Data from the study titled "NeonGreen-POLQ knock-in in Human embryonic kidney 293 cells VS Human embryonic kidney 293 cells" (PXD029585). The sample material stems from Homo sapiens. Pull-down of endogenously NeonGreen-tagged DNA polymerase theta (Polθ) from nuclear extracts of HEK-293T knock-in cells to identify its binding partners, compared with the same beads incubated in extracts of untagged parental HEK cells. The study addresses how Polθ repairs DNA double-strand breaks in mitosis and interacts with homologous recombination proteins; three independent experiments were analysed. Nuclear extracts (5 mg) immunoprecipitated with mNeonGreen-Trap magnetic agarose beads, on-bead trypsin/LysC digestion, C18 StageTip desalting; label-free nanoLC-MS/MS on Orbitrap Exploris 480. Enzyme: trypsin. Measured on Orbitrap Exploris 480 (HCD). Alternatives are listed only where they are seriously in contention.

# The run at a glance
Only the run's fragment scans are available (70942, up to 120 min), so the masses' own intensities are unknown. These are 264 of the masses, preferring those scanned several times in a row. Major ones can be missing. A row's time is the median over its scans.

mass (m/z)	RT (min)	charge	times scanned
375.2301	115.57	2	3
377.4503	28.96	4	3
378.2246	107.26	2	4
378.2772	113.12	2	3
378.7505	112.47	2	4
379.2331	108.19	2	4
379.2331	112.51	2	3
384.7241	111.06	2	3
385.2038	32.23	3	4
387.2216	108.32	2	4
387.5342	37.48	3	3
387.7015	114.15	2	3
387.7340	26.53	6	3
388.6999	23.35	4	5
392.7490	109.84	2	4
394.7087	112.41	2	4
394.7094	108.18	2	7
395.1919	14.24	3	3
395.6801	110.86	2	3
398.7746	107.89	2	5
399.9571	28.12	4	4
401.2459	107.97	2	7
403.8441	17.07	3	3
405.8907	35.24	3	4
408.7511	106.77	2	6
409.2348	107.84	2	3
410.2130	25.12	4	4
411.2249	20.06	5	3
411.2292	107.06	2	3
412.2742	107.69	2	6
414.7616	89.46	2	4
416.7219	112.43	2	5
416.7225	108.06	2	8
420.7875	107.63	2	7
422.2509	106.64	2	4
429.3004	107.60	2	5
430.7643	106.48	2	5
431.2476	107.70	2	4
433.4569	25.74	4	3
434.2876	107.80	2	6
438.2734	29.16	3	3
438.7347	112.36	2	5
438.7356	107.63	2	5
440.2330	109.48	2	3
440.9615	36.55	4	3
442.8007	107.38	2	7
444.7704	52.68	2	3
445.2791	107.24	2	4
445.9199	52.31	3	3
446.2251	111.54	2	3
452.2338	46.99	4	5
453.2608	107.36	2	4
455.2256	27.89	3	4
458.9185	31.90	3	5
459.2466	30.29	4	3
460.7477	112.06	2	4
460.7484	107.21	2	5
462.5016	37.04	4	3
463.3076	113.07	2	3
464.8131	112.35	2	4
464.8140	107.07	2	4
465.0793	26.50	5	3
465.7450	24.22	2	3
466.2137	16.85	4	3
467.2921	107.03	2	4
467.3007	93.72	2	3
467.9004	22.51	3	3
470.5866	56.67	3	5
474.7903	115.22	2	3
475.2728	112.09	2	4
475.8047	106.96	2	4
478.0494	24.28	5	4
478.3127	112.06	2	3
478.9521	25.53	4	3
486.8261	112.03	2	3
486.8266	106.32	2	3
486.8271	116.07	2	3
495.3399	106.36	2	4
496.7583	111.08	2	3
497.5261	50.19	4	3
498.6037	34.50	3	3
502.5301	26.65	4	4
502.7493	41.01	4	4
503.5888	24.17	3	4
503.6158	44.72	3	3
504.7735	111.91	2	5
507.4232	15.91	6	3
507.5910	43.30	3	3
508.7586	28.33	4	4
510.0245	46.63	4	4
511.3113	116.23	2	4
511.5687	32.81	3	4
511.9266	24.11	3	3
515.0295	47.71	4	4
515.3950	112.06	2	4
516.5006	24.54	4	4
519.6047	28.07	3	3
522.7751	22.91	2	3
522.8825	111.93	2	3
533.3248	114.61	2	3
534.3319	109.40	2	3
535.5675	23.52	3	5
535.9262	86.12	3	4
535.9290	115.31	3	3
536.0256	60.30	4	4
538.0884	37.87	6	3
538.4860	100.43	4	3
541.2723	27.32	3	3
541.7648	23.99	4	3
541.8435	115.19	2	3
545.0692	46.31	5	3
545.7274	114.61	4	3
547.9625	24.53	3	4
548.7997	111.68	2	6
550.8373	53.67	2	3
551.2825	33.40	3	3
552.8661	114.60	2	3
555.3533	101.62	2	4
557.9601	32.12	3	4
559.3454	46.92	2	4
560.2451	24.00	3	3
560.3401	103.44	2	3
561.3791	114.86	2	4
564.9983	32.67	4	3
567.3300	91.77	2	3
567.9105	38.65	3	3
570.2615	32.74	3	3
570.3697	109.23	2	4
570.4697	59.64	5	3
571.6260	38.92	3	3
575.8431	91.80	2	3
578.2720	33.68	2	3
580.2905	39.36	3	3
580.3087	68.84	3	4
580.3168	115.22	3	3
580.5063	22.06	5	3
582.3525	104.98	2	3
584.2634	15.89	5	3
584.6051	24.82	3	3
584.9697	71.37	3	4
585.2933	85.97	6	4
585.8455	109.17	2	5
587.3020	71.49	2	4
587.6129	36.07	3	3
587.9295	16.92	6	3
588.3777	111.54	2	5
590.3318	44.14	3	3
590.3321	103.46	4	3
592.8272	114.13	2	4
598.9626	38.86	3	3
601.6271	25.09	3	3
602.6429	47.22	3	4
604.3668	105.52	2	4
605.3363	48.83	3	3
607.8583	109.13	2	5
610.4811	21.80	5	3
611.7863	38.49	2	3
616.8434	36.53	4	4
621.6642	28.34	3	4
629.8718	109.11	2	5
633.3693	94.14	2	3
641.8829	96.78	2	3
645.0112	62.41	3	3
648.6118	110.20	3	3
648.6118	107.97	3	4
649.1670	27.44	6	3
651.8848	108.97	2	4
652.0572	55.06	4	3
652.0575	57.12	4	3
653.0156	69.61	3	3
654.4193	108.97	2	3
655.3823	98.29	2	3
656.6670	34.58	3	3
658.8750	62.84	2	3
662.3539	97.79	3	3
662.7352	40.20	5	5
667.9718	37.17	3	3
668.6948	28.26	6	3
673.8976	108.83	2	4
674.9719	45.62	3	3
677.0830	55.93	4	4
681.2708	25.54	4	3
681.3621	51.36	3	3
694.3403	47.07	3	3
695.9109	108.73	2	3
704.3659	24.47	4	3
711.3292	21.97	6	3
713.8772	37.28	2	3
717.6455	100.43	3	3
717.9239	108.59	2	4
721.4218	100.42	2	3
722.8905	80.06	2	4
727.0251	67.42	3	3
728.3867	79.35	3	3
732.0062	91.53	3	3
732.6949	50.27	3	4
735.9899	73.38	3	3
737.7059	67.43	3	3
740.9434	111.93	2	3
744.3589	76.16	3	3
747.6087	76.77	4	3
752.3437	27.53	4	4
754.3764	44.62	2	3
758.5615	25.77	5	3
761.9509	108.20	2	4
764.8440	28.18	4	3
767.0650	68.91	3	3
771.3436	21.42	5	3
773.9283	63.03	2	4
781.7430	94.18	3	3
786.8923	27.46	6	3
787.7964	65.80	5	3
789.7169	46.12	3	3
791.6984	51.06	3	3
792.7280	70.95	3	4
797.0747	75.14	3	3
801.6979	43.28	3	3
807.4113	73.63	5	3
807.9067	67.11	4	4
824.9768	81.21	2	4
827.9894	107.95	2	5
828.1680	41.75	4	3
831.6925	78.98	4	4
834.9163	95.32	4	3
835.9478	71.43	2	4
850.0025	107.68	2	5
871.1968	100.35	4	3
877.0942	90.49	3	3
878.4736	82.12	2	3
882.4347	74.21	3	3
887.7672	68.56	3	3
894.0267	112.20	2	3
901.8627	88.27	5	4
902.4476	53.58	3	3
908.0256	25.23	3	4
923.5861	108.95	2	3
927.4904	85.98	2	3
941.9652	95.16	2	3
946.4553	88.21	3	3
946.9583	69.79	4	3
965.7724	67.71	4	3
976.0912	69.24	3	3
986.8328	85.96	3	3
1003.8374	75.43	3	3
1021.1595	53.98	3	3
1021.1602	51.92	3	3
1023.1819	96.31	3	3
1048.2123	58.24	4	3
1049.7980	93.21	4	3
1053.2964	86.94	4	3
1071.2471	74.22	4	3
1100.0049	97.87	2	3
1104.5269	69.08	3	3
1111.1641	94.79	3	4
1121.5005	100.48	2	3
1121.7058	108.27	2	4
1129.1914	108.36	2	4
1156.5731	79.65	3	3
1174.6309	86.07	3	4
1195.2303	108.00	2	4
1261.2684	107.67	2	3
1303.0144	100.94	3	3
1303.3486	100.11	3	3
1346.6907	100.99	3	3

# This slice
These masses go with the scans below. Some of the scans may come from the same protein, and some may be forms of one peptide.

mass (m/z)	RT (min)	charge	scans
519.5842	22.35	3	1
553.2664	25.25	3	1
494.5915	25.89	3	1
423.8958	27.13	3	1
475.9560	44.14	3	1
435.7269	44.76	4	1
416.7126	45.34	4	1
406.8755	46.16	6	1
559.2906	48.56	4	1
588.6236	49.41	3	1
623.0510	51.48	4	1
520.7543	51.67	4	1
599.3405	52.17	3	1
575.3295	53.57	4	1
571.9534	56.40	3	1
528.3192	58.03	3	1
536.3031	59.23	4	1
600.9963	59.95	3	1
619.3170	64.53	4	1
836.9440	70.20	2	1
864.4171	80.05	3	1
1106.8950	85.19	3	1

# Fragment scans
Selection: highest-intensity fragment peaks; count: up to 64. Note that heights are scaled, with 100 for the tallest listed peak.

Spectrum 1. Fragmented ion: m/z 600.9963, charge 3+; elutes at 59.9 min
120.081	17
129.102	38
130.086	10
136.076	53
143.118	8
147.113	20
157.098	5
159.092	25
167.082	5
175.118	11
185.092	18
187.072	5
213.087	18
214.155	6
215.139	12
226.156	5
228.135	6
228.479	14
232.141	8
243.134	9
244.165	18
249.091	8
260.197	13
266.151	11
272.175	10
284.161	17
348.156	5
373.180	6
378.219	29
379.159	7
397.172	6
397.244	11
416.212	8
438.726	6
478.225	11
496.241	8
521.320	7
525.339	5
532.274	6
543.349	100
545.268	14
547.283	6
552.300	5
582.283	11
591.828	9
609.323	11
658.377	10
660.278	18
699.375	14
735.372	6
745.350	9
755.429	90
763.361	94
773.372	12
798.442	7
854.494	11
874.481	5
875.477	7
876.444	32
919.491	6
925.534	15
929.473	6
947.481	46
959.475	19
Peptide matches:
* KSEAPSYIAVPDPSVLK | 99%
From: Sex comb on midleg-like protein 2 (SCML2, Q9UQR0)
Labelled peaks: 543.35 [y5], 763.36 [b7], 755.43 [y7], 136.08 [Imm-Y], 947.48 [b9], 129.10 [y1-H2O], 876.44 [b8], 378.22 [y7(2+)], 147.11 [y1], 185.09 [internal PS], 213.09 [internal PD], 284.16 [internal PSV], 925.53 [y9], 260.20 [y2], 215.14 [y4-NH3(2+)], 266.15 [internal PSV-H2O], 609.32 [internal PDPSVL], 397.24 [internal PSVL], 582.28 [b6-H2O], 854.49 [y8], 272.18 [y5(2+)], 658.38 [y6], 130.09 [y1-NH3], 745.35 [b7-H2O], 496.24 [b5-NH3], 416.21 [b4], 929.47 [b9-H2O], 397.17 [internal PDPS], 532.27 [internal PSYIA], 373.18 [b7-H2O(2+)], 735.37 [a7], 919.49 [a9], 438.73 [b8(2+)], 167.08 [internal PS-H2O], 348.16 [internal PSY], 525.34 [y5-H2O], 157.10 [internal PS-CO]

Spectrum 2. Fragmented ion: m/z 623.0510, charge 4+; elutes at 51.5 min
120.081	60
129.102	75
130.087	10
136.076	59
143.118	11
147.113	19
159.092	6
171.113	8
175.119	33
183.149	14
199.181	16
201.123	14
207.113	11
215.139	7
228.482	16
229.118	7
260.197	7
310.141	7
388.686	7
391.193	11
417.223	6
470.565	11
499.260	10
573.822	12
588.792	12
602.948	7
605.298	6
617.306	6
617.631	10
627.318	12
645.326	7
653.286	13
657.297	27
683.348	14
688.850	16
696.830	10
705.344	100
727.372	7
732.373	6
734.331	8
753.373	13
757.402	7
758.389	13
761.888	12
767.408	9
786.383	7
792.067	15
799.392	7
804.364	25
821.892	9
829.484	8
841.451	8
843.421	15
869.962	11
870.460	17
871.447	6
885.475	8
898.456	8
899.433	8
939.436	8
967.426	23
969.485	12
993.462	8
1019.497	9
Peptide matches:
* QRDQEFYIPYRPKDFDSER | 90%
From: ATP-dependent RNA helicase DDX54 (DDX54, Q8TDD1)
Labelled peaks: 705.34 [y11(2+)], 120.08 [Imm-F], 136.08 [Imm-Y], 175.12 [y1], 657.30 [b5], 804.36 [b6], 967.43 [b7], 843.42 [y13(2+)], 653.29 [y5], 753.37 [y12-NH3(2+)], 761.89 [y12(2+)], 391.19 [y3], 470.57 [y11(3+)], 696.83 [y11-NH3(2+)], 939.44 [a7], 993.46 [y8], 757.40 [internal PYRPKD], 417.22 [internal PYR]

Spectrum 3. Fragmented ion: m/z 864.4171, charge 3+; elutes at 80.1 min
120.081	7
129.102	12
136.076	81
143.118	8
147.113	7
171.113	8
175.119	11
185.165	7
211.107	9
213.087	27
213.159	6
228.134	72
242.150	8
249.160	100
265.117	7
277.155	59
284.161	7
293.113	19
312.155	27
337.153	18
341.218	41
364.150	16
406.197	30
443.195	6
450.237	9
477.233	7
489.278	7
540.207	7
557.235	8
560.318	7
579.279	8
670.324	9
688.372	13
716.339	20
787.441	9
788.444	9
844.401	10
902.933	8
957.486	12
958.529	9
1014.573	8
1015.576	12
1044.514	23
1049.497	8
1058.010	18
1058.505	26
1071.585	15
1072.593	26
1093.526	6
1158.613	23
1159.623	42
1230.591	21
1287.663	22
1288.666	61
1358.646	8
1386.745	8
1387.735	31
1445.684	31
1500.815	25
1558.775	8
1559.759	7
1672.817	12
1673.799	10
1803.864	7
Peptide matches:
* IYEAPDVMNLSQWSLQHEISCK | 99%
From: Nucleoporin SEH1 (SEH1L, Q96EE3)
Labelled peaks: 249.16 [a2], 136.08 [Imm-Y], 228.13 [internal NL], 277.16 [b2], 1445.68 [y12], 406.20 [b3], 213.09 [internal PD], 312.16 [internal PDV], 1058.51 [y18(2+) iso1], 1044.51 [y9], 1230.59 [y10], 716.34 [y6], 293.11 [internal YE], 1058.01 [y18(2+)], 337.15 [y3], 364.15 [internal YEA], 957.49 [y8], 1672.82 [y14], 129.10 [y1-H2O], 844.40 [y7], 670.32 [internal PDVMNL], 450.24 [y4], 557.24 [internal PDVMN], 242.15 [internal LQ], 579.28 [y5], 1358.65 [y11], 1049.50 [y18-NH3(2+)], 1558.78 [y13], 147.11 [y1], 1803.86 [y15], 477.23 [b4], 265.12 [internal YE-CO], 443.20 [internal PDVM], 1093.53 [y19(2+)]

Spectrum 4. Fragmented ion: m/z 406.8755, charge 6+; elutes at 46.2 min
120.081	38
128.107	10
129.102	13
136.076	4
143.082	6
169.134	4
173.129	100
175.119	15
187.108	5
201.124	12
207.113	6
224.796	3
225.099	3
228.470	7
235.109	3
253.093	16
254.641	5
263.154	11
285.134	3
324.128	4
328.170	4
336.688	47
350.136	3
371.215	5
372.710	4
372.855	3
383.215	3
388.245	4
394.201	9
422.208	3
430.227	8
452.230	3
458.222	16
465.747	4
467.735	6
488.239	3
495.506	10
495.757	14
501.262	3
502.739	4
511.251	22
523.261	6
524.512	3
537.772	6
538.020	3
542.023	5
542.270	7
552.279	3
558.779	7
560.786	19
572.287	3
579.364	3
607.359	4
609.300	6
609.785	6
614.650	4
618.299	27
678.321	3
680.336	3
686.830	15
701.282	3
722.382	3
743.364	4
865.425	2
Peptide matches:
* SIAADHKDLIHDVSFDFHGRR | 99%
From: Nucleoporin SEH1 (SEH1L, Q96EE3)
Labelled peaks: 173.13 [a2], 336.69 [y5(2+)], 120.08 [Imm-F], 618.30 [y10(2+)], 511.25 [y8(2+)], 560.79 [y9(2+)], 458.22 [b5], 253.09 [internal DH], 686.83 [y11(2+)], 175.12 [y1], 201.12 [b2], 263.15 [y4(2+)], 394.20 [y6(2+)], 430.23 [a5], 609.79 [y10-NH3(2+)], 467.74 [y7(2+)], 609.30 [y10-H2O(2+)], 207.11 [internal SF-CO], 143.08 [internal AA], 187.11 [internal VS], 254.64 [y4-NH3(2+)], 371.22 [y3-NH3], 614.65 [y15(3+)], 388.25 [y3], 502.74 [y8-NH3(2+)], 328.17 [y5-NH3(2+)], 743.36 [y12(2+)], 324.13 [internal ADH], 552.28 [y9-NH3(2+)], 224.80 [y5(3+)], 225.10 [internal DH-CO], 678.32 [y11-NH3(2+)], 285.13 [internal FH], 235.11 [internal SF], 350.14 [internal SFD]

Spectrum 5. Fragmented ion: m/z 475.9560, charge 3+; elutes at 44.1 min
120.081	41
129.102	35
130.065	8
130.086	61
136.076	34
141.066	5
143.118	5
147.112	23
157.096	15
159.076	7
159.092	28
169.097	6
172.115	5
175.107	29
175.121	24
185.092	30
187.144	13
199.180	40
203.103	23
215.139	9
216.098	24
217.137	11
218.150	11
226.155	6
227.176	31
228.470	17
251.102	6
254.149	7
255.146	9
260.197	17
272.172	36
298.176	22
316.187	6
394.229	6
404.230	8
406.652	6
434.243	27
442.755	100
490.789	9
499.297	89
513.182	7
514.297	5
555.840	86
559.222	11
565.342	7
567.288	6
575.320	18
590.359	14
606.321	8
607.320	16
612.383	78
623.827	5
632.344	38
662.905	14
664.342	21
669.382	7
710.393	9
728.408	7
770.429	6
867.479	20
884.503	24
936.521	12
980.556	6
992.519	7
Peptide matches:
* TTLILPTQQVRR | 99%
From: Sex comb on midleg-like protein 2 (SCML2, Q9UQR0)
Labelled peaks: 442.76 [y7(2+)], 499.30 [y8(2+)], 555.84 [y9(2+)], 612.38 [y10(2+)], 199.18 [internal LI-CO], 227.18 [internal LI], 185.09 [b2-H2O], 175.11 [a2], 434.24 [y7-NH3(2+)], 175.12 [y1], 884.50 [y7], 203.10 [b2], 298.18 [b3-H2O], 867.48 [y7-NH3], 662.91 [y11(2+)], 187.14 [internal TL-CO], 215.14 [internal TL], 490.79 [y8-NH3(2+)], 710.39 [internal PTQQVR], 669.38 [y5-NH3], 980.56 [y8-NH3], 770.43 [y6-NH3], 394.23 [y6(2+)], 316.19 [b3]

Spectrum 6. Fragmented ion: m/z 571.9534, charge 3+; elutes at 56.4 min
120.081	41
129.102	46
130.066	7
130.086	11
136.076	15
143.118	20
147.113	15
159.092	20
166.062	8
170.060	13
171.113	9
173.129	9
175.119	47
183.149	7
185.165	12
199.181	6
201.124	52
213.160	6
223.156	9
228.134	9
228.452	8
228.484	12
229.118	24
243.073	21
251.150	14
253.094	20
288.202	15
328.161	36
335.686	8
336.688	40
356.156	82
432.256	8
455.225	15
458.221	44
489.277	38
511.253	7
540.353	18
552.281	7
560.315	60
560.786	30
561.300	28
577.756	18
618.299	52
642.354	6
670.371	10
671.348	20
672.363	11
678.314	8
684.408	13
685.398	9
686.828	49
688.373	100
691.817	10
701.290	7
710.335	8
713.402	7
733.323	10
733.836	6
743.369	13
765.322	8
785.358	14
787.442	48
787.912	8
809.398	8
Compared with scan 4, the neutral mass is about 722.37 Da lighter. The peaks in common include that scan's y1, y5(2+), y8(2+), y9(2+), y10(2+), y11(2+) and y12(2+).
Peptide matches:
* DLIHDVSFDFHGRR | 99%
From: Nucleoporin SEH1 (SEH1L, Q96EE3)
Labelled peaks: 201.12 [a2], 618.30 [y10(2+)], 686.83 [y11(2+)], 175.12 [y1], 458.22 [y11(3+)], 120.08 [Imm-F], 336.69 [y5(2+)], 560.79 [y9(2+)], 229.12 [b2], 455.23 [b8-H2O(2+)], 743.37 [y12(2+)], 672.36 [y5], 678.31 [y11-NH3(2+)], 511.25 [y8(2+)]

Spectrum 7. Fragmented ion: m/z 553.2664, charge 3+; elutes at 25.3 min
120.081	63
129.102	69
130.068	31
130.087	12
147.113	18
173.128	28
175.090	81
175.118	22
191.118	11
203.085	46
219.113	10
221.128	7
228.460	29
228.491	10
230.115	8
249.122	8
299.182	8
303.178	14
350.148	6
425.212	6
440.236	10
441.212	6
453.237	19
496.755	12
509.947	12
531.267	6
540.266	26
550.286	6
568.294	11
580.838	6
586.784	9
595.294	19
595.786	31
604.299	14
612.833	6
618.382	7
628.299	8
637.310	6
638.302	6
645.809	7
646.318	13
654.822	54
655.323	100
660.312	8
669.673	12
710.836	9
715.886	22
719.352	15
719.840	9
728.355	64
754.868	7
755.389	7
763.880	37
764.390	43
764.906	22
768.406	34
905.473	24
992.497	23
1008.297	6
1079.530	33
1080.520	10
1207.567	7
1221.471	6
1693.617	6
Peptide matches:
* MAFTQSSHLSQHQR | 99%
From: Zinc finger protein 420 (ZNF420, Q8TAQ5)
Labelled peaks: 655.32 [y5], 175.09 [a2], 728.36 [y12(2+)], 120.08 [Imm-F], 654.82 [y11(2+)], 203.09 [b2], 763.88 [y13(2+)], 768.41 [y6], 1079.53 [y9], 595.79 [y10-NH3(2+)], 540.27 [y9(2+)], 905.47 [y7], 992.50 [y8], 175.12 [y1], 595.29 [y10-H2O(2+)], 453.24 [y7(2+)], 719.35 [y12-H2O(2+)], 303.18 [y2], 604.30 [y10(2+)], 646.32 [y11-NH3(2+)], 496.76 [y8(2+)], 568.29 [y4], 191.12 [internal AF-CO], 440.24 [y3], 219.11 [internal AF], 719.84 [y12-NH3(2+)], 230.12 [internal TQ], 249.12 [internal FT], 754.87 [y13-H2O(2+)], 645.81 [y11-H2O(2+)], 221.13 [internal FT-CO], 638.30 [y5-NH3], 637.31 [y5-H2O], 550.29 [y4-H2O], 350.15 [b3], 425.21 [internal SSHL], 531.27 [y9-H2O(2+)]

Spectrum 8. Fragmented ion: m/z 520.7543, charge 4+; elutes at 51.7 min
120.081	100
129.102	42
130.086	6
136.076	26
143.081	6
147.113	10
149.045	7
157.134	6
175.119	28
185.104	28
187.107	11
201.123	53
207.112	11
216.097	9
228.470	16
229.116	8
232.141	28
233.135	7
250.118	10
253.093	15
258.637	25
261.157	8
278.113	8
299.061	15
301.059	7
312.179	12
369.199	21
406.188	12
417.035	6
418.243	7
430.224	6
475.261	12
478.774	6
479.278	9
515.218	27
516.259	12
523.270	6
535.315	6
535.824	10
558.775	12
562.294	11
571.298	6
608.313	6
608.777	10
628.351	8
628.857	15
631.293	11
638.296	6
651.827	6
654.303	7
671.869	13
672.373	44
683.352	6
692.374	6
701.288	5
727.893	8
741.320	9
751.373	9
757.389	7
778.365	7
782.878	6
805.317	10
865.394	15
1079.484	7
Peptide matches:
* AADHKDLIHDVSFDFHGR | 99%
From: Nucleoporin SEH1 (SEH1L, Q96EE3)
Labelled peaks: 120.08 [Imm-F], 201.12 [internal DL-CO], 175.12 [y1], 185.10 [y3(2+)], 232.14 [y2], 258.64 [y4(2+)], 369.20 [y3], 253.09 [internal DH], 865.39 [y7], 558.78 [b10(2+)], 406.19 [y10(3+)], 516.26 [y4], 187.11 [internal VS], 631.29 [y5], 608.78 [y10(2+)], 751.37 [b7], 229.12 [internal DL], 778.37 [y6], 1079.48 [y9], 143.08 [b2], 523.27 [b5], 638.30 [b6], 608.31 [b11(2+)], 782.88 [b14(2+)], 651.83 [b12(2+)]

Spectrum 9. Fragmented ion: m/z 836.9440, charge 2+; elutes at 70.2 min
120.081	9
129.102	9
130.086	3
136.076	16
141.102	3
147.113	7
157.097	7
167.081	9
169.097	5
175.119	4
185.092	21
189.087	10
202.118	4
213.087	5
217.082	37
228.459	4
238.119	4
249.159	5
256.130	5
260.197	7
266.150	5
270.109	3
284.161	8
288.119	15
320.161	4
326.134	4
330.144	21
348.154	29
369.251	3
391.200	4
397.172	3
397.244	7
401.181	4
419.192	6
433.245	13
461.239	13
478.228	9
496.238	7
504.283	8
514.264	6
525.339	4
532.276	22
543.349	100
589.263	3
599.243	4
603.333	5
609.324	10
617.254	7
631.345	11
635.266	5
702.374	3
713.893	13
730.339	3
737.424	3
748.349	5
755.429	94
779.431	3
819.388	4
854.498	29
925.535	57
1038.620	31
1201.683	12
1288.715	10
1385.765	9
Against scan 1, the neutral mass is about 128.09 Da lighter. Recurring here: scan 1's y1, y2, y5, y7, y8 and y9. Moved by the same mass: that scan's b4 to 288.12 (b3 here), b7 to 635.27 (b6 here), b8 to 748.35 (b7 here), b9 to 819.39 (b8 here).
Peptide matches:
* SEAPSYIAVPDPSVLK | 99%
From: Sex comb on midleg-like protein 2 (SCML2, Q9UQR0)
Labelled peaks: 543.35 [y5], 755.43 [y7], 925.54 [y9], 217.08 [b2], 1038.62 [y10], 348.15 [internal PSY], 854.50 [y8], 532.28 [internal PSYIA], 330.14 [internal PSY-H2O], 185.09 [internal PS], 136.08 [Imm-Y], 288.12 [b3], 461.24 [internal PSYI], 1201.68 [y11], 631.35 [internal PSYIAV], 189.09 [a2], 1288.72 [y12], 609.32 [internal PDPSVL], 167.08 [internal PS-H2O], 1385.77 [y13], 129.10 [y1-H2O], 284.16 [internal PSV], 147.11 [y1], 496.24 [internal PDPSV], 617.25 [b6-H2O], 260.20 [y2], 157.10 [internal PS-CO], 397.24 [internal PSVL], 419.19 [internal APSY], 256.13 [internal APS], 266.15 [internal PSV-H2O], 169.10 [internal AP], 635.27 [b6], 748.35 [b7], 213.09 [internal PD], 238.12 [internal APS-H2O], 525.34 [y5-H2O], 819.39 [b8], 730.34 [b7-H2O], 397.17 [internal PDPS], 737.42 [y7-H2O], 141.10 [internal AP-CO], 270.11 [b3-H2O], 130.09 [y1-NH3]

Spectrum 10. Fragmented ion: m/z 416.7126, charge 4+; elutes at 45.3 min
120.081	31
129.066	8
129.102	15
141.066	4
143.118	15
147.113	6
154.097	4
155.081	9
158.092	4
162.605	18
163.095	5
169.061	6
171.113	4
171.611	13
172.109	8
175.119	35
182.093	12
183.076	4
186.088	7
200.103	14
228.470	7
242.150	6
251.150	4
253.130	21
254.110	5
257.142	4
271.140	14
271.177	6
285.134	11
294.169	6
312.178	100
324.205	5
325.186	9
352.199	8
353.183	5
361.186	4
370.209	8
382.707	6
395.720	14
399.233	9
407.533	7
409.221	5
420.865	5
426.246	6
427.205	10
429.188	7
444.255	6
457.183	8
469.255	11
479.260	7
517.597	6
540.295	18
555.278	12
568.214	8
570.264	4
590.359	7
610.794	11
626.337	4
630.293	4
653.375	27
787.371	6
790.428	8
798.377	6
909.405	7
Peptide matches:
* QAAVGQGDFHLLDHR | 99%
From: Protein SCO2 homolog, mitochondrial (SCO2, O43819)
Labelled peaks: 312.18 [y2], 175.12 [y1], 120.08 [Imm-F], 653.38 [y5], 253.13 [b3-H2O], 540.30 [y4], 143.12 [internal AV-CO], 271.14 [b3], 395.72 [y6(2+)], 200.10 [b2], 182.09 [b2-H2O], 469.26 [y7(2+)], 285.13 [internal FH], 610.79 [y10-NH3(2+)], 427.21 [y3], 790.43 [y6], 352.20 [b4-H2O], 370.21 [b4], 457.18 [internal GDFH], 172.11 [a2], 479.26 [internal HLLD], 186.09 [internal GQ], 242.15 [internal AAV], 294.17 [y2-H2O], 409.22 [b5-H2O], 353.18 [b4-NH3], 251.15 [internal HL], 171.11 [internal AV], 183.08 [b2-NH3], 158.09 [y1-NH3], 257.14 [internal FH-CO]

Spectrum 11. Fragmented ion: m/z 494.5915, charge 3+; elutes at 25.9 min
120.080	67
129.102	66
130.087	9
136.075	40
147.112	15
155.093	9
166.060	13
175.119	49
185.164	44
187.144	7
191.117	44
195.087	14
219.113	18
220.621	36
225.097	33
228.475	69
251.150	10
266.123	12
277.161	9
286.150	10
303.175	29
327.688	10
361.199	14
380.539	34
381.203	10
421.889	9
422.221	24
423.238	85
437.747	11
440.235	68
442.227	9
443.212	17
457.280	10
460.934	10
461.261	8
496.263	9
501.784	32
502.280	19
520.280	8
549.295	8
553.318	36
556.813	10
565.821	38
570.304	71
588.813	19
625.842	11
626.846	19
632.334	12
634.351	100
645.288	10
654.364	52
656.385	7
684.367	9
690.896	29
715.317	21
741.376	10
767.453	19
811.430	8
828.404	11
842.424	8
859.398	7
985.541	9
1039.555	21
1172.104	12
Peptide matches:
* AFSHGSQLTLHQR | 99%
From: Zinc finger protein 420 (ZNF420, Q8TAQ5)
Labelled peaks: 440.24 [y3], 120.08 [Imm-F], 654.36 [y5], 175.12 [y1], 191.12 [a2], 220.62 [y3(2+)], 553.32 [y4], 303.18 [y2], 422.22 [y3-H2O], 715.32 [b7], 1039.56 [y9], 767.45 [y6], 588.81 [y10(2+)], 219.11 [b2], 443.21 [b4], 632.33 [y11(2+)], 828.40 [b8], 327.69 [y5(2+)], 286.15 [y2-NH3], 421.89 [y11(3+)], 277.16 [y4(2+)], 520.28 [y9(2+)]

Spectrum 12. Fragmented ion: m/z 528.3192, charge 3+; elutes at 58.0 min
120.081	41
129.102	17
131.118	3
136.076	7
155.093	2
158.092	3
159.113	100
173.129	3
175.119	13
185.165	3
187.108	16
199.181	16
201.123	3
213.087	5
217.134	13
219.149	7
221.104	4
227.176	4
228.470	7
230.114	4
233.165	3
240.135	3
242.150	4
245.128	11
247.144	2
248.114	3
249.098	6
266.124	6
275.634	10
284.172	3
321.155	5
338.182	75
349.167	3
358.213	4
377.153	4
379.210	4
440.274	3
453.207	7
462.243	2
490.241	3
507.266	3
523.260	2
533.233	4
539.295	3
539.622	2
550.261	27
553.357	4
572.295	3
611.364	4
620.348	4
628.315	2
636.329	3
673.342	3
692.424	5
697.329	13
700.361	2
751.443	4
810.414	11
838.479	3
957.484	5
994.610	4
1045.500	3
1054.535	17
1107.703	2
Peptide matches:
* VFTQLSQLILHKR | 90%
From: Zinc finger protein 420 (ZNF420, Q8TAQ5)
Labelled peaks: 120.08 [Imm-F], 175.12 [y1], 219.15 [a2], 553.36 [y4], 994.61 [y8], 158.09 [y1-NH3], 440.27 [y3], 1107.70 [y9], 247.14 [b2]
Probable second peptide in the scan: SVLLQHQLTHGNEKPFLFPDYR, charge 5, m/z 528.68; its peaks: 187.11 [b2], 338.18 [y2], 453.21 [y3], 550.26 [y4], 697.33 [y5], 810.41 [y6], 957.48 [y7], 1054.54 [y8]

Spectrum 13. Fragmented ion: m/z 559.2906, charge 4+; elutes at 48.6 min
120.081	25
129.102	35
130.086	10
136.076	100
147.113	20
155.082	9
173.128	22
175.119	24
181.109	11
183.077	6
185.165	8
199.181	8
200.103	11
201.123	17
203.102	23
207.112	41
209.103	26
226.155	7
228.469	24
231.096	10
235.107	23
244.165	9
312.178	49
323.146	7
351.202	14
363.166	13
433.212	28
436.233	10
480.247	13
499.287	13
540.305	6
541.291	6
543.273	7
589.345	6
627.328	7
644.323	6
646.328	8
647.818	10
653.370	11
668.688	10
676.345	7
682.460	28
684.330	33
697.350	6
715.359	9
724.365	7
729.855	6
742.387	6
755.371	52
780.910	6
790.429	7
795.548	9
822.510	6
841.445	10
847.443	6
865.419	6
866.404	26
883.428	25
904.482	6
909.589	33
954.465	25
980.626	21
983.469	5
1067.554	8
Relative to scan 10, this peptide measures about 570.31 Da heavier. Shared peaks include that scan's y1, y2, y5 and y6. Moved by the same mass: scan 10's b3 to 841.45 (b8 here).
Peptide matches:
* TEALRQAAVGQGDFHLLDHR | 90%
From: Protein SCO2 homolog, mitochondrial (SCO2, O43819)
Labelled peaks: 312.18 [y2], 120.08 [Imm-F], 175.12 [y1], 203.10 [a2], 653.37 [y5], 231.10 [b2], 841.45 [b8], 647.82 [y11(2+)], 668.69 [y18(3+)], 790.43 [y6], 724.37 [y13-NH3(2+)], 904.48 [b17(2+)], 697.35 [y12(2+)]
Probable second peptide in the scan: YAQAGFEGFK, charge 2, m/z 559.27; its peaks: 147.11 [y1], 235.11 [b2], 351.20 [y3], 363.17 [b3], 480.25 [y4], 684.33 [y6], 755.37 [y7], 883.43 [y8], 954.47 [y9]

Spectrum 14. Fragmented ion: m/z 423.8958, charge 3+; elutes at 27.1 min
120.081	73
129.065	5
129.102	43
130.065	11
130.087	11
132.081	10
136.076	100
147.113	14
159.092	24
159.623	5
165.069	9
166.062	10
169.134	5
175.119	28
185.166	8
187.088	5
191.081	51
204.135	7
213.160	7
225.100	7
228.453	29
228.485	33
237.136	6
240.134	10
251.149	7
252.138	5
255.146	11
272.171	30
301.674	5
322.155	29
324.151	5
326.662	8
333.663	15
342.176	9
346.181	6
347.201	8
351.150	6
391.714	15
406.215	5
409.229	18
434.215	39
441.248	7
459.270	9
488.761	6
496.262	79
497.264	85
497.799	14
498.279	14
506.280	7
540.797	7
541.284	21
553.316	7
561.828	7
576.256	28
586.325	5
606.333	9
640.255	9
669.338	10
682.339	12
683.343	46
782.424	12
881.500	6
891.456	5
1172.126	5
Peptide matches:
* M[Oxidation]QIVLQGHATR | 90%
From: Zinc finger protein 143 (ZNF143, P52747)
Labelled peaks: 175.12 [y1], 541.28 [y5], 391.71 [y7(2+)], 497.80 [y9(2+)], 782.42 [y7], 669.34 [y6], 347.20 [y3], 326.66 [y6-NH3(2+)], 553.32 [y10-NH3(2+)], 441.25 [y8(2+)], 561.83 [y10(2+)], 488.76 [b9-H2O(2+)], 881.50 [y8]

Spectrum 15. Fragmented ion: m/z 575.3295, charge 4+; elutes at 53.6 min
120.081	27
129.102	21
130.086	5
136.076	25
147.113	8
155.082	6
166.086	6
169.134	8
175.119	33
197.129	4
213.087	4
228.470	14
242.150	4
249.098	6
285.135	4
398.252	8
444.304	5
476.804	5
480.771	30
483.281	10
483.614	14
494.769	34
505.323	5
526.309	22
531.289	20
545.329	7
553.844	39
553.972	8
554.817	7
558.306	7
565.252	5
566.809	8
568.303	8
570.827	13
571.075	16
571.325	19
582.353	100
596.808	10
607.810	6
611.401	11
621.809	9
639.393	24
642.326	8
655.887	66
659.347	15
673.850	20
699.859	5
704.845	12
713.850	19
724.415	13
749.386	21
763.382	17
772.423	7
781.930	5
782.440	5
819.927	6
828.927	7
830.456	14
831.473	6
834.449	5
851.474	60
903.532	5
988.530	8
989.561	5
Peptide matches:
* RIQQLPDHFGPGPVNVVLRR | 99%
From: Sex comb on midleg-like protein 2 (SCML2, Q9UQR0)
Labelled peaks: 582.35 [y11(2+)], 655.89 [y12(2+)], 851.47 [b7], 553.84 [y10(2+)], 494.77 [b8(2+)], 175.12 [y1], 120.08 [Imm-F], 639.39 [b5], 526.31 [b4], 673.85 [b12(2+)], 571.33 [prec-NH3(4+) iso1], 571.08 [prec-NH3(4+)], 830.46 [y15(2+)], 483.61 [y13(3+) iso1], 724.42 [y13(2+)], 570.83 [prec-H2O(4+)], 611.40 [a5], 483.28 [y13(3+)], 596.81 [b10(2+)], 169.13 [internal PV-CO], 988.53 [b8], 398.25 [b3], 568.30 [b9(2+)], 553.97 [y15(3+)], 545.33 [y10-NH3(2+)], 828.93 [b15(2+)], 819.93 [b15-H2O(2+)], 155.08 [internal GP], 444.30 [y3], 781.93 [y14(2+)], 834.45 [b7-NH3], 476.80 [y8(2+)], 242.15 [internal IQ], 213.09 [internal PD], 285.14 [internal HF], 197.13 [internal PV]

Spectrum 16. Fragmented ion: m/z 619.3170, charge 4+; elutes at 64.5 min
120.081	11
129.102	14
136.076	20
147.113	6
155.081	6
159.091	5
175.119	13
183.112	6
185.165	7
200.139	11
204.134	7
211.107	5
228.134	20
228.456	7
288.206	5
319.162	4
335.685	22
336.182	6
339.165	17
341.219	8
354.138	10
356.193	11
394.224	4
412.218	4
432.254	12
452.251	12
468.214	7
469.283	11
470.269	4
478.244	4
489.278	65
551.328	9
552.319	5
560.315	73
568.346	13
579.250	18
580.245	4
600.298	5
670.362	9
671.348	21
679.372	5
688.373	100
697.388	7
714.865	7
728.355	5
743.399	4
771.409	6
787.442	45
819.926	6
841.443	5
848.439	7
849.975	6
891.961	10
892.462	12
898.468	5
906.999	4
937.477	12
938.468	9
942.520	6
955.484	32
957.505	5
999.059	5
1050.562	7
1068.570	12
Peptide matches:
* HTDPQISGPLADLFRQHEIDGK | 90%
From: Sex comb on midleg-like protein 2 (SCML2, Q9UQR0)
Labelled peaks: 579.25 [b5], 129.10 [y1-H2O], 892.46 [y16(2+) iso1], 120.08 [Imm-F], 891.96 [y16(2+)], 354.14 [b3], 714.87 [y12(2+)], 204.13 [y2], 848.44 [y15(2+)], 147.11 [y1], 771.41 [y13(2+)], 819.93 [y14(2+)], 319.16 [y3]

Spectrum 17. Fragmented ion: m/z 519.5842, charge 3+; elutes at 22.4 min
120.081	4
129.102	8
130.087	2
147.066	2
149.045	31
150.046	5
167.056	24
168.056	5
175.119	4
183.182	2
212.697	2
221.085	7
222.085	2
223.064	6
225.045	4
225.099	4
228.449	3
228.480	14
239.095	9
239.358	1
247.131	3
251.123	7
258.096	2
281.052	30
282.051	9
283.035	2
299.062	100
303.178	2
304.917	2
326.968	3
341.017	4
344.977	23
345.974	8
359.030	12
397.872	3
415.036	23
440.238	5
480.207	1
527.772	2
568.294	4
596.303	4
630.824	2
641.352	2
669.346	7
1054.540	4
Peptide matches:
* MFSHGSQLTQHQR | 90%
From: Zinc finger protein 420 (ZNF420, Q8TAQ5)
Labelled peaks: 251.12 [a2], 669.35 [y5], 440.24 [y3], 1054.54 [y9], 175.12 [y1], 120.08 [Imm-F], 568.29 [y4], 596.30 [y10(2+)], 397.87 [y10(3+)], 527.77 [y9(2+)], 303.18 [y2]

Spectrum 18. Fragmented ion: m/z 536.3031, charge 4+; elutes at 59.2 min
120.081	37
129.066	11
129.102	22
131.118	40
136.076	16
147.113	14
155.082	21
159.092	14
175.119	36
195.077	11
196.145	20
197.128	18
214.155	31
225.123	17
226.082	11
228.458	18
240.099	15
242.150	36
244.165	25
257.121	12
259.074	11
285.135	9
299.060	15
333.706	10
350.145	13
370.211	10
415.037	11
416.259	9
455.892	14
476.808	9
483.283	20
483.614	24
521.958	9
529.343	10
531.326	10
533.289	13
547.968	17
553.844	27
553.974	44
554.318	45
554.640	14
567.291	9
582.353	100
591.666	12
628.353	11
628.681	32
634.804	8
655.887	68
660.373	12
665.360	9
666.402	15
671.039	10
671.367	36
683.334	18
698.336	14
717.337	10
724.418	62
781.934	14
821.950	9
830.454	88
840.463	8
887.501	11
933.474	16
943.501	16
Relative to scan 15, the neutral mass is about 156.11 Da lighter. Recurring here: scan 15's y10(2+), y11(2+), y12(2+), y13(2+), y13(3+), y14(2+), y15(2+) and y15(3+). Shifted by that mass: that scan's b3 to 242.15 (b2 here), b4 to 370.21 (b3 here).
Peptide matches:
* IQQLPDHFGPGPVNVVLRR | 99%
From: Sex comb on midleg-like protein 2 (SCML2, Q9UQR0)
Labelled peaks: 582.35 [y11(2+)], 830.45 [y15(2+)], 655.89 [y12(2+)], 724.42 [y13(2+)], 553.97 [y15(3+)], 120.08 [Imm-F], 242.15 [b2], 175.12 [y1], 214.16 [a2], 553.84 [y10(2+)], 483.61 [y13(3+) iso1], 155.08 [internal GP], 483.28 [y13(3+)], 197.13 [internal PV], 225.12 [b2-NH3], 781.93 [y14(2+)], 350.15 [internal PDH], 591.67 [y16(3+)], 370.21 [b3], 567.29 [b10(2+)], 476.81 [y8(2+)], 821.95 [y15-NH3(2+)], 285.14 [internal HF]

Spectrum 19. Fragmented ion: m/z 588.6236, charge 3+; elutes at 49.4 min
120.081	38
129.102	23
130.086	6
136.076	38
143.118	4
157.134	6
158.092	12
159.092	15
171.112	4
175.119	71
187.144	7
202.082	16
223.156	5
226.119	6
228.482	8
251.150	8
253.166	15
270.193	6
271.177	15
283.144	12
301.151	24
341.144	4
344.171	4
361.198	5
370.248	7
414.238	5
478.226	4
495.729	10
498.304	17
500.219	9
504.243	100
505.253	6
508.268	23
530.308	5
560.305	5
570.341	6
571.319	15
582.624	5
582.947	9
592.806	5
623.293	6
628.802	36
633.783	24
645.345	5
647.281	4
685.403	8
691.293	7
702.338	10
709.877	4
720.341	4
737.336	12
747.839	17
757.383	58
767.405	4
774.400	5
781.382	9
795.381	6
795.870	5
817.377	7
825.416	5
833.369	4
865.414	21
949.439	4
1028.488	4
Peptide matches:
* LRLDGSDNRNDFWR | 99%
From: Sex comb on midleg-like protein 2 (SCML2, Q9UQR0)
Labelled peaks: 504.24 [y7(2+)], 175.12 [y1], 757.38 [b7], 120.08 [Imm-F], 628.80 [b11(2+)], 633.78 [y10(2+)], 508.27 [y3], 747.84 [y12(2+)], 498.30 [b4], 253.17 [b2-NH3], 159.09 [Imm-W], 158.09 [y1-NH3], 737.34 [y5], 495.73 [y7-NH3(2+)], 702.34 [b12(2+)], 582.95 [prec-NH3(3+)], 500.22 [internal DNRN], 817.38 [y13-NH3(2+)], 691.29 [y11(2+)], 795.38 [b13(2+)], 270.19 [b2], 623.29 [y4], 361.20 [y2], 582.62 [prec-H2O(3+)], 344.17 [y2-NH3]

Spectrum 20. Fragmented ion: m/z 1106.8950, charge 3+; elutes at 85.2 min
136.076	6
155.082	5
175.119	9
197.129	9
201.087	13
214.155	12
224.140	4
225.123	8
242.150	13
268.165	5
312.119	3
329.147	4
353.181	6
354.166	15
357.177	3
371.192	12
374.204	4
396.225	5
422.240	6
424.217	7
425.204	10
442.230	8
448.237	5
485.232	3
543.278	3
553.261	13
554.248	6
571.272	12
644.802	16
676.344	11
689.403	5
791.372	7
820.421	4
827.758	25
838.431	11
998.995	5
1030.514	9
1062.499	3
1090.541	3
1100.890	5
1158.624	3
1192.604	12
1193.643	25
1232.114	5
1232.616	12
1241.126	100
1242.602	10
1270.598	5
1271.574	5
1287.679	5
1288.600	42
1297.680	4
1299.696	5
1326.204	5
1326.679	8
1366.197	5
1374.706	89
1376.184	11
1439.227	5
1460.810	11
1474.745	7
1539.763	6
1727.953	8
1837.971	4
Peptide matches:
* QLEAEPGLPPVQPVFITVDPERDDVEAMAR | 99%
From: Protein SCO2 homolog, mitochondrial (SCO2, O43819)
Labelled peaks: 1241.13 [y22(2+)], 1374.71 [y25(2+)], 1288.60 [y11], 644.80 [y11(2+)], 354.17 [b3-NH3], 201.09 [internal EA], 242.15 [b2], 553.26 [b5-H2O], 1232.62 [y22-NH3(2+)], 214.16 [a2], 1192.60 [y21(2+)], 371.19 [b3], 571.27 [b5], 676.34 [y6], 838.43 [b8], 425.20 [b4-NH3], 1030.51 [y18(2+)], 197.13 [internal PV], 175.12 [y1], 225.12 [b2-NH3], 442.23 [b4], 1474.75 [y27(2+)], 424.22 [b4-H2O], 791.37 [y7], 422.24 [internal PPVQ], 353.18 [b3-H2O], 554.25 [b5-NH3], 1232.11 [y22-H2O(2+)], 448.24 [y4], 1439.23 [y26(2+)], 155.08 [internal PG], 1366.20 [y25-NH3(2+)], 1100.89 [prec-H2O(3+)], 268.17 [internal PGL], 1271.57 [y11-NH3], 224.14 [b2-H2O], 820.42 [b8-H2O], 1297.68 [y23(2+)], 543.28 [a5], 1062.50 [y9]

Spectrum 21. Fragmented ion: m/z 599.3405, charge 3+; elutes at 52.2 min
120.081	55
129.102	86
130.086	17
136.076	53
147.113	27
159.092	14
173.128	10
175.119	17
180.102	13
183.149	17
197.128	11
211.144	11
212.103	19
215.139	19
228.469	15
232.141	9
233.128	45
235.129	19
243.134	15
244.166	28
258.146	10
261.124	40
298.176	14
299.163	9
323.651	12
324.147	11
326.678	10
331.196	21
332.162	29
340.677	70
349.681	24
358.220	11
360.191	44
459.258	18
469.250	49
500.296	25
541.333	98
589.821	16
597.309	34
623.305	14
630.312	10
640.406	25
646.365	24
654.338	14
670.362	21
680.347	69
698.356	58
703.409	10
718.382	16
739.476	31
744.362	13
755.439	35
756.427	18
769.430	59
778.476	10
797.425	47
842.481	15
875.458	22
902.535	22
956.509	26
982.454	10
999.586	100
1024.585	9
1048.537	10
Peptide matches:
* RSPQQTVPYVVPLSPK | 99%
From: Sex comb on midleg-like protein 2 (SCML2, Q9UQR0)
Labelled peaks: 999.59 [y9], 541.33 [y5], 129.10 [y1-H2O], 340.68 [b6-H2O(2+)], 680.35 [b6-H2O], 769.43 [a7], 698.36 [b6], 136.08 [Imm-Y], 469.25 [b4], 797.43 [b7], 233.13 [internal PY-CO], 360.19 [internal VPY], 261.12 [internal PY], 597.31 [b5], 739.48 [y7], 244.17 [y2], 147.11 [y1], 640.41 [y6], 500.30 [y9(2+)], 349.68 [b6(2+)], 902.54 [y8], 331.20 [y3], 670.36 [a6], 235.13 [b4(2+)], 459.26 [internal VPYV], 183.15 [internal PL-CO], 130.09 [y1-NH3], 298.18 [internal TVP], 211.14 [internal PL], 197.13 [internal VP]

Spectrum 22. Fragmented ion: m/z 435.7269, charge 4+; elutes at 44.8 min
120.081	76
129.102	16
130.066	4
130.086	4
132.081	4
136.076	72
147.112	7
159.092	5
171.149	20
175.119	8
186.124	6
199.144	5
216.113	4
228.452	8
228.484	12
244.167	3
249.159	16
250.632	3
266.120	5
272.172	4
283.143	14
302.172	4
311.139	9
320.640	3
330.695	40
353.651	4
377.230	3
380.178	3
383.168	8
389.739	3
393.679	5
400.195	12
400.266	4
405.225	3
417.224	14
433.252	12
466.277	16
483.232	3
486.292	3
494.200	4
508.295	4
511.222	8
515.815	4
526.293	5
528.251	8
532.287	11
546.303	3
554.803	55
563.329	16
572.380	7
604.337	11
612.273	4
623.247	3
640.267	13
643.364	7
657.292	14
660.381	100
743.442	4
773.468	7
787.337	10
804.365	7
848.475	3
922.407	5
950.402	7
Against scan 2, the neutral mass is about 749.30 Da lighter. Recurring here: scan 2's b5 and b6. Moved by the same mass, divided by the ion's charge: that scan's y8 to 244.17 (y2 here), y11(2+) to 330.70 (y5(2+) here).
Peptide matches:
* QRDQEFYIPYRPK | 99%
From: ATP-dependent RNA helicase DDX54 (DDX54, Q8TDD1)
Labelled peaks: 660.38 [y5], 120.08 [Imm-F], 136.08 [Imm-Y], 330.70 [y5(2+)], 563.33 [y4], 129.10 [y1-H2O], 417.22 [internal PYR], 657.29 [b5], 283.14 [internal FY-CO], 640.27 [b5-NH3], 400.20 [b3], 787.34 [b6-NH3], 311.14 [internal FY], 511.22 [b4-NH3], 528.25 [b4], 383.17 [b3-NH3], 147.11 [y1], 804.37 [b6], 773.47 [y6], 950.40 [b7-NH3], 393.68 [b6-H2O(2+)], 130.09 [y1-NH3], 400.27 [y3], 244.17 [y2], 320.64 [b5-NH3(2+)], 546.30 [y4-NH3]

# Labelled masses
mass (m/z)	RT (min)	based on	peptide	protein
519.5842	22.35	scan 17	MFSHGSQLTQHQR	ZNF420
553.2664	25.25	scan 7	MAFTQSSHLSQHQR	ZNF420
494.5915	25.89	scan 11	AFSHGSQLTLHQR	ZNF420
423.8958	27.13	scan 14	M[Oxidation]QIVLQGHATR	ZNF143
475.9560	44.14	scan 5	TTLILPTQQVRR	SCML2
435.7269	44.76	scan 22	QRDQEFYIPYRPK	DDX54
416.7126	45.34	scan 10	QAAVGQGDFHLLDHR	SCO2
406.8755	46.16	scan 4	SIAADHKDLIHDVSFDFHGRR	SEH1L
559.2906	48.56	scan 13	TEALRQAAVGQGDFHLLDHR	SCO2
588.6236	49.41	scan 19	LRLDGSDNRNDFWR	SCML2
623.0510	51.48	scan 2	QRDQEFYIPYRPKDFDSER	DDX54
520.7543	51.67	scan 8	AADHKDLIHDVSFDFHGR	SEH1L
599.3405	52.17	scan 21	RSPQQTVPYVVPLSPK	SCML2
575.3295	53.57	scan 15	RIQQLPDHFGPGPVNVVLRR	SCML2
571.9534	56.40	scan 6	DLIHDVSFDFHGRR	SEH1L
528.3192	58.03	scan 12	VFTQLSQLILHKR	ZNF420
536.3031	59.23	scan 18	IQQLPDHFGPGPVNVVLRR	SCML2
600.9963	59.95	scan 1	KSEAPSYIAVPDPSVLK	SCML2
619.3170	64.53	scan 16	HTDPQISGPLADLFRQHEIDGK	SCML2
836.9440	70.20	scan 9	SEAPSYIAVPDPSVLK	SCML2
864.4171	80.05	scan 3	IYEAPDVMNLSQWSLQHEISCK	SEH1L
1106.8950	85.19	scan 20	QLEAEPGLPPVQPVFITVDPERDDVEAMAR	SCO2

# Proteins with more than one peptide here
- Scans 1, 5, 9, 15, 16, 18, 19 and 21: 8 peptides of Sex comb on midleg-like protein 2 (SCML2, Q9UQR0). These scans cover residues 95-108, 271-282, 375-394, 498-513, 605-621 and 642-663 of its 700 residues.
- Scans 2 and 22: 2 peptides of ATP-dependent RNA helicase DDX54 (DDX54, Q8TDD1). These scans cover residues 675-693 of its 881 residues.
- Scans 3, 4, 6 and 8: 4 peptides of Nucleoporin SEH1 (SEH1L, Q96EE3). These scans cover residues 6-26 and 141-162 of its 360 residues.
- Scans 7, 11, 12 and 17: 4 peptides of Zinc finger protein 420 (ZNF420, Q8TAQ5). These scans cover residues 287-299, 399-411, 510-523 and 595-607 of its 688 residues.
- Scans 10, 13 and 20: 3 peptides of Protein SCO2 homolog, mitochondrial (SCO2, O43819). These scans cover residues 91-110 and 150-179 of its 266 residues.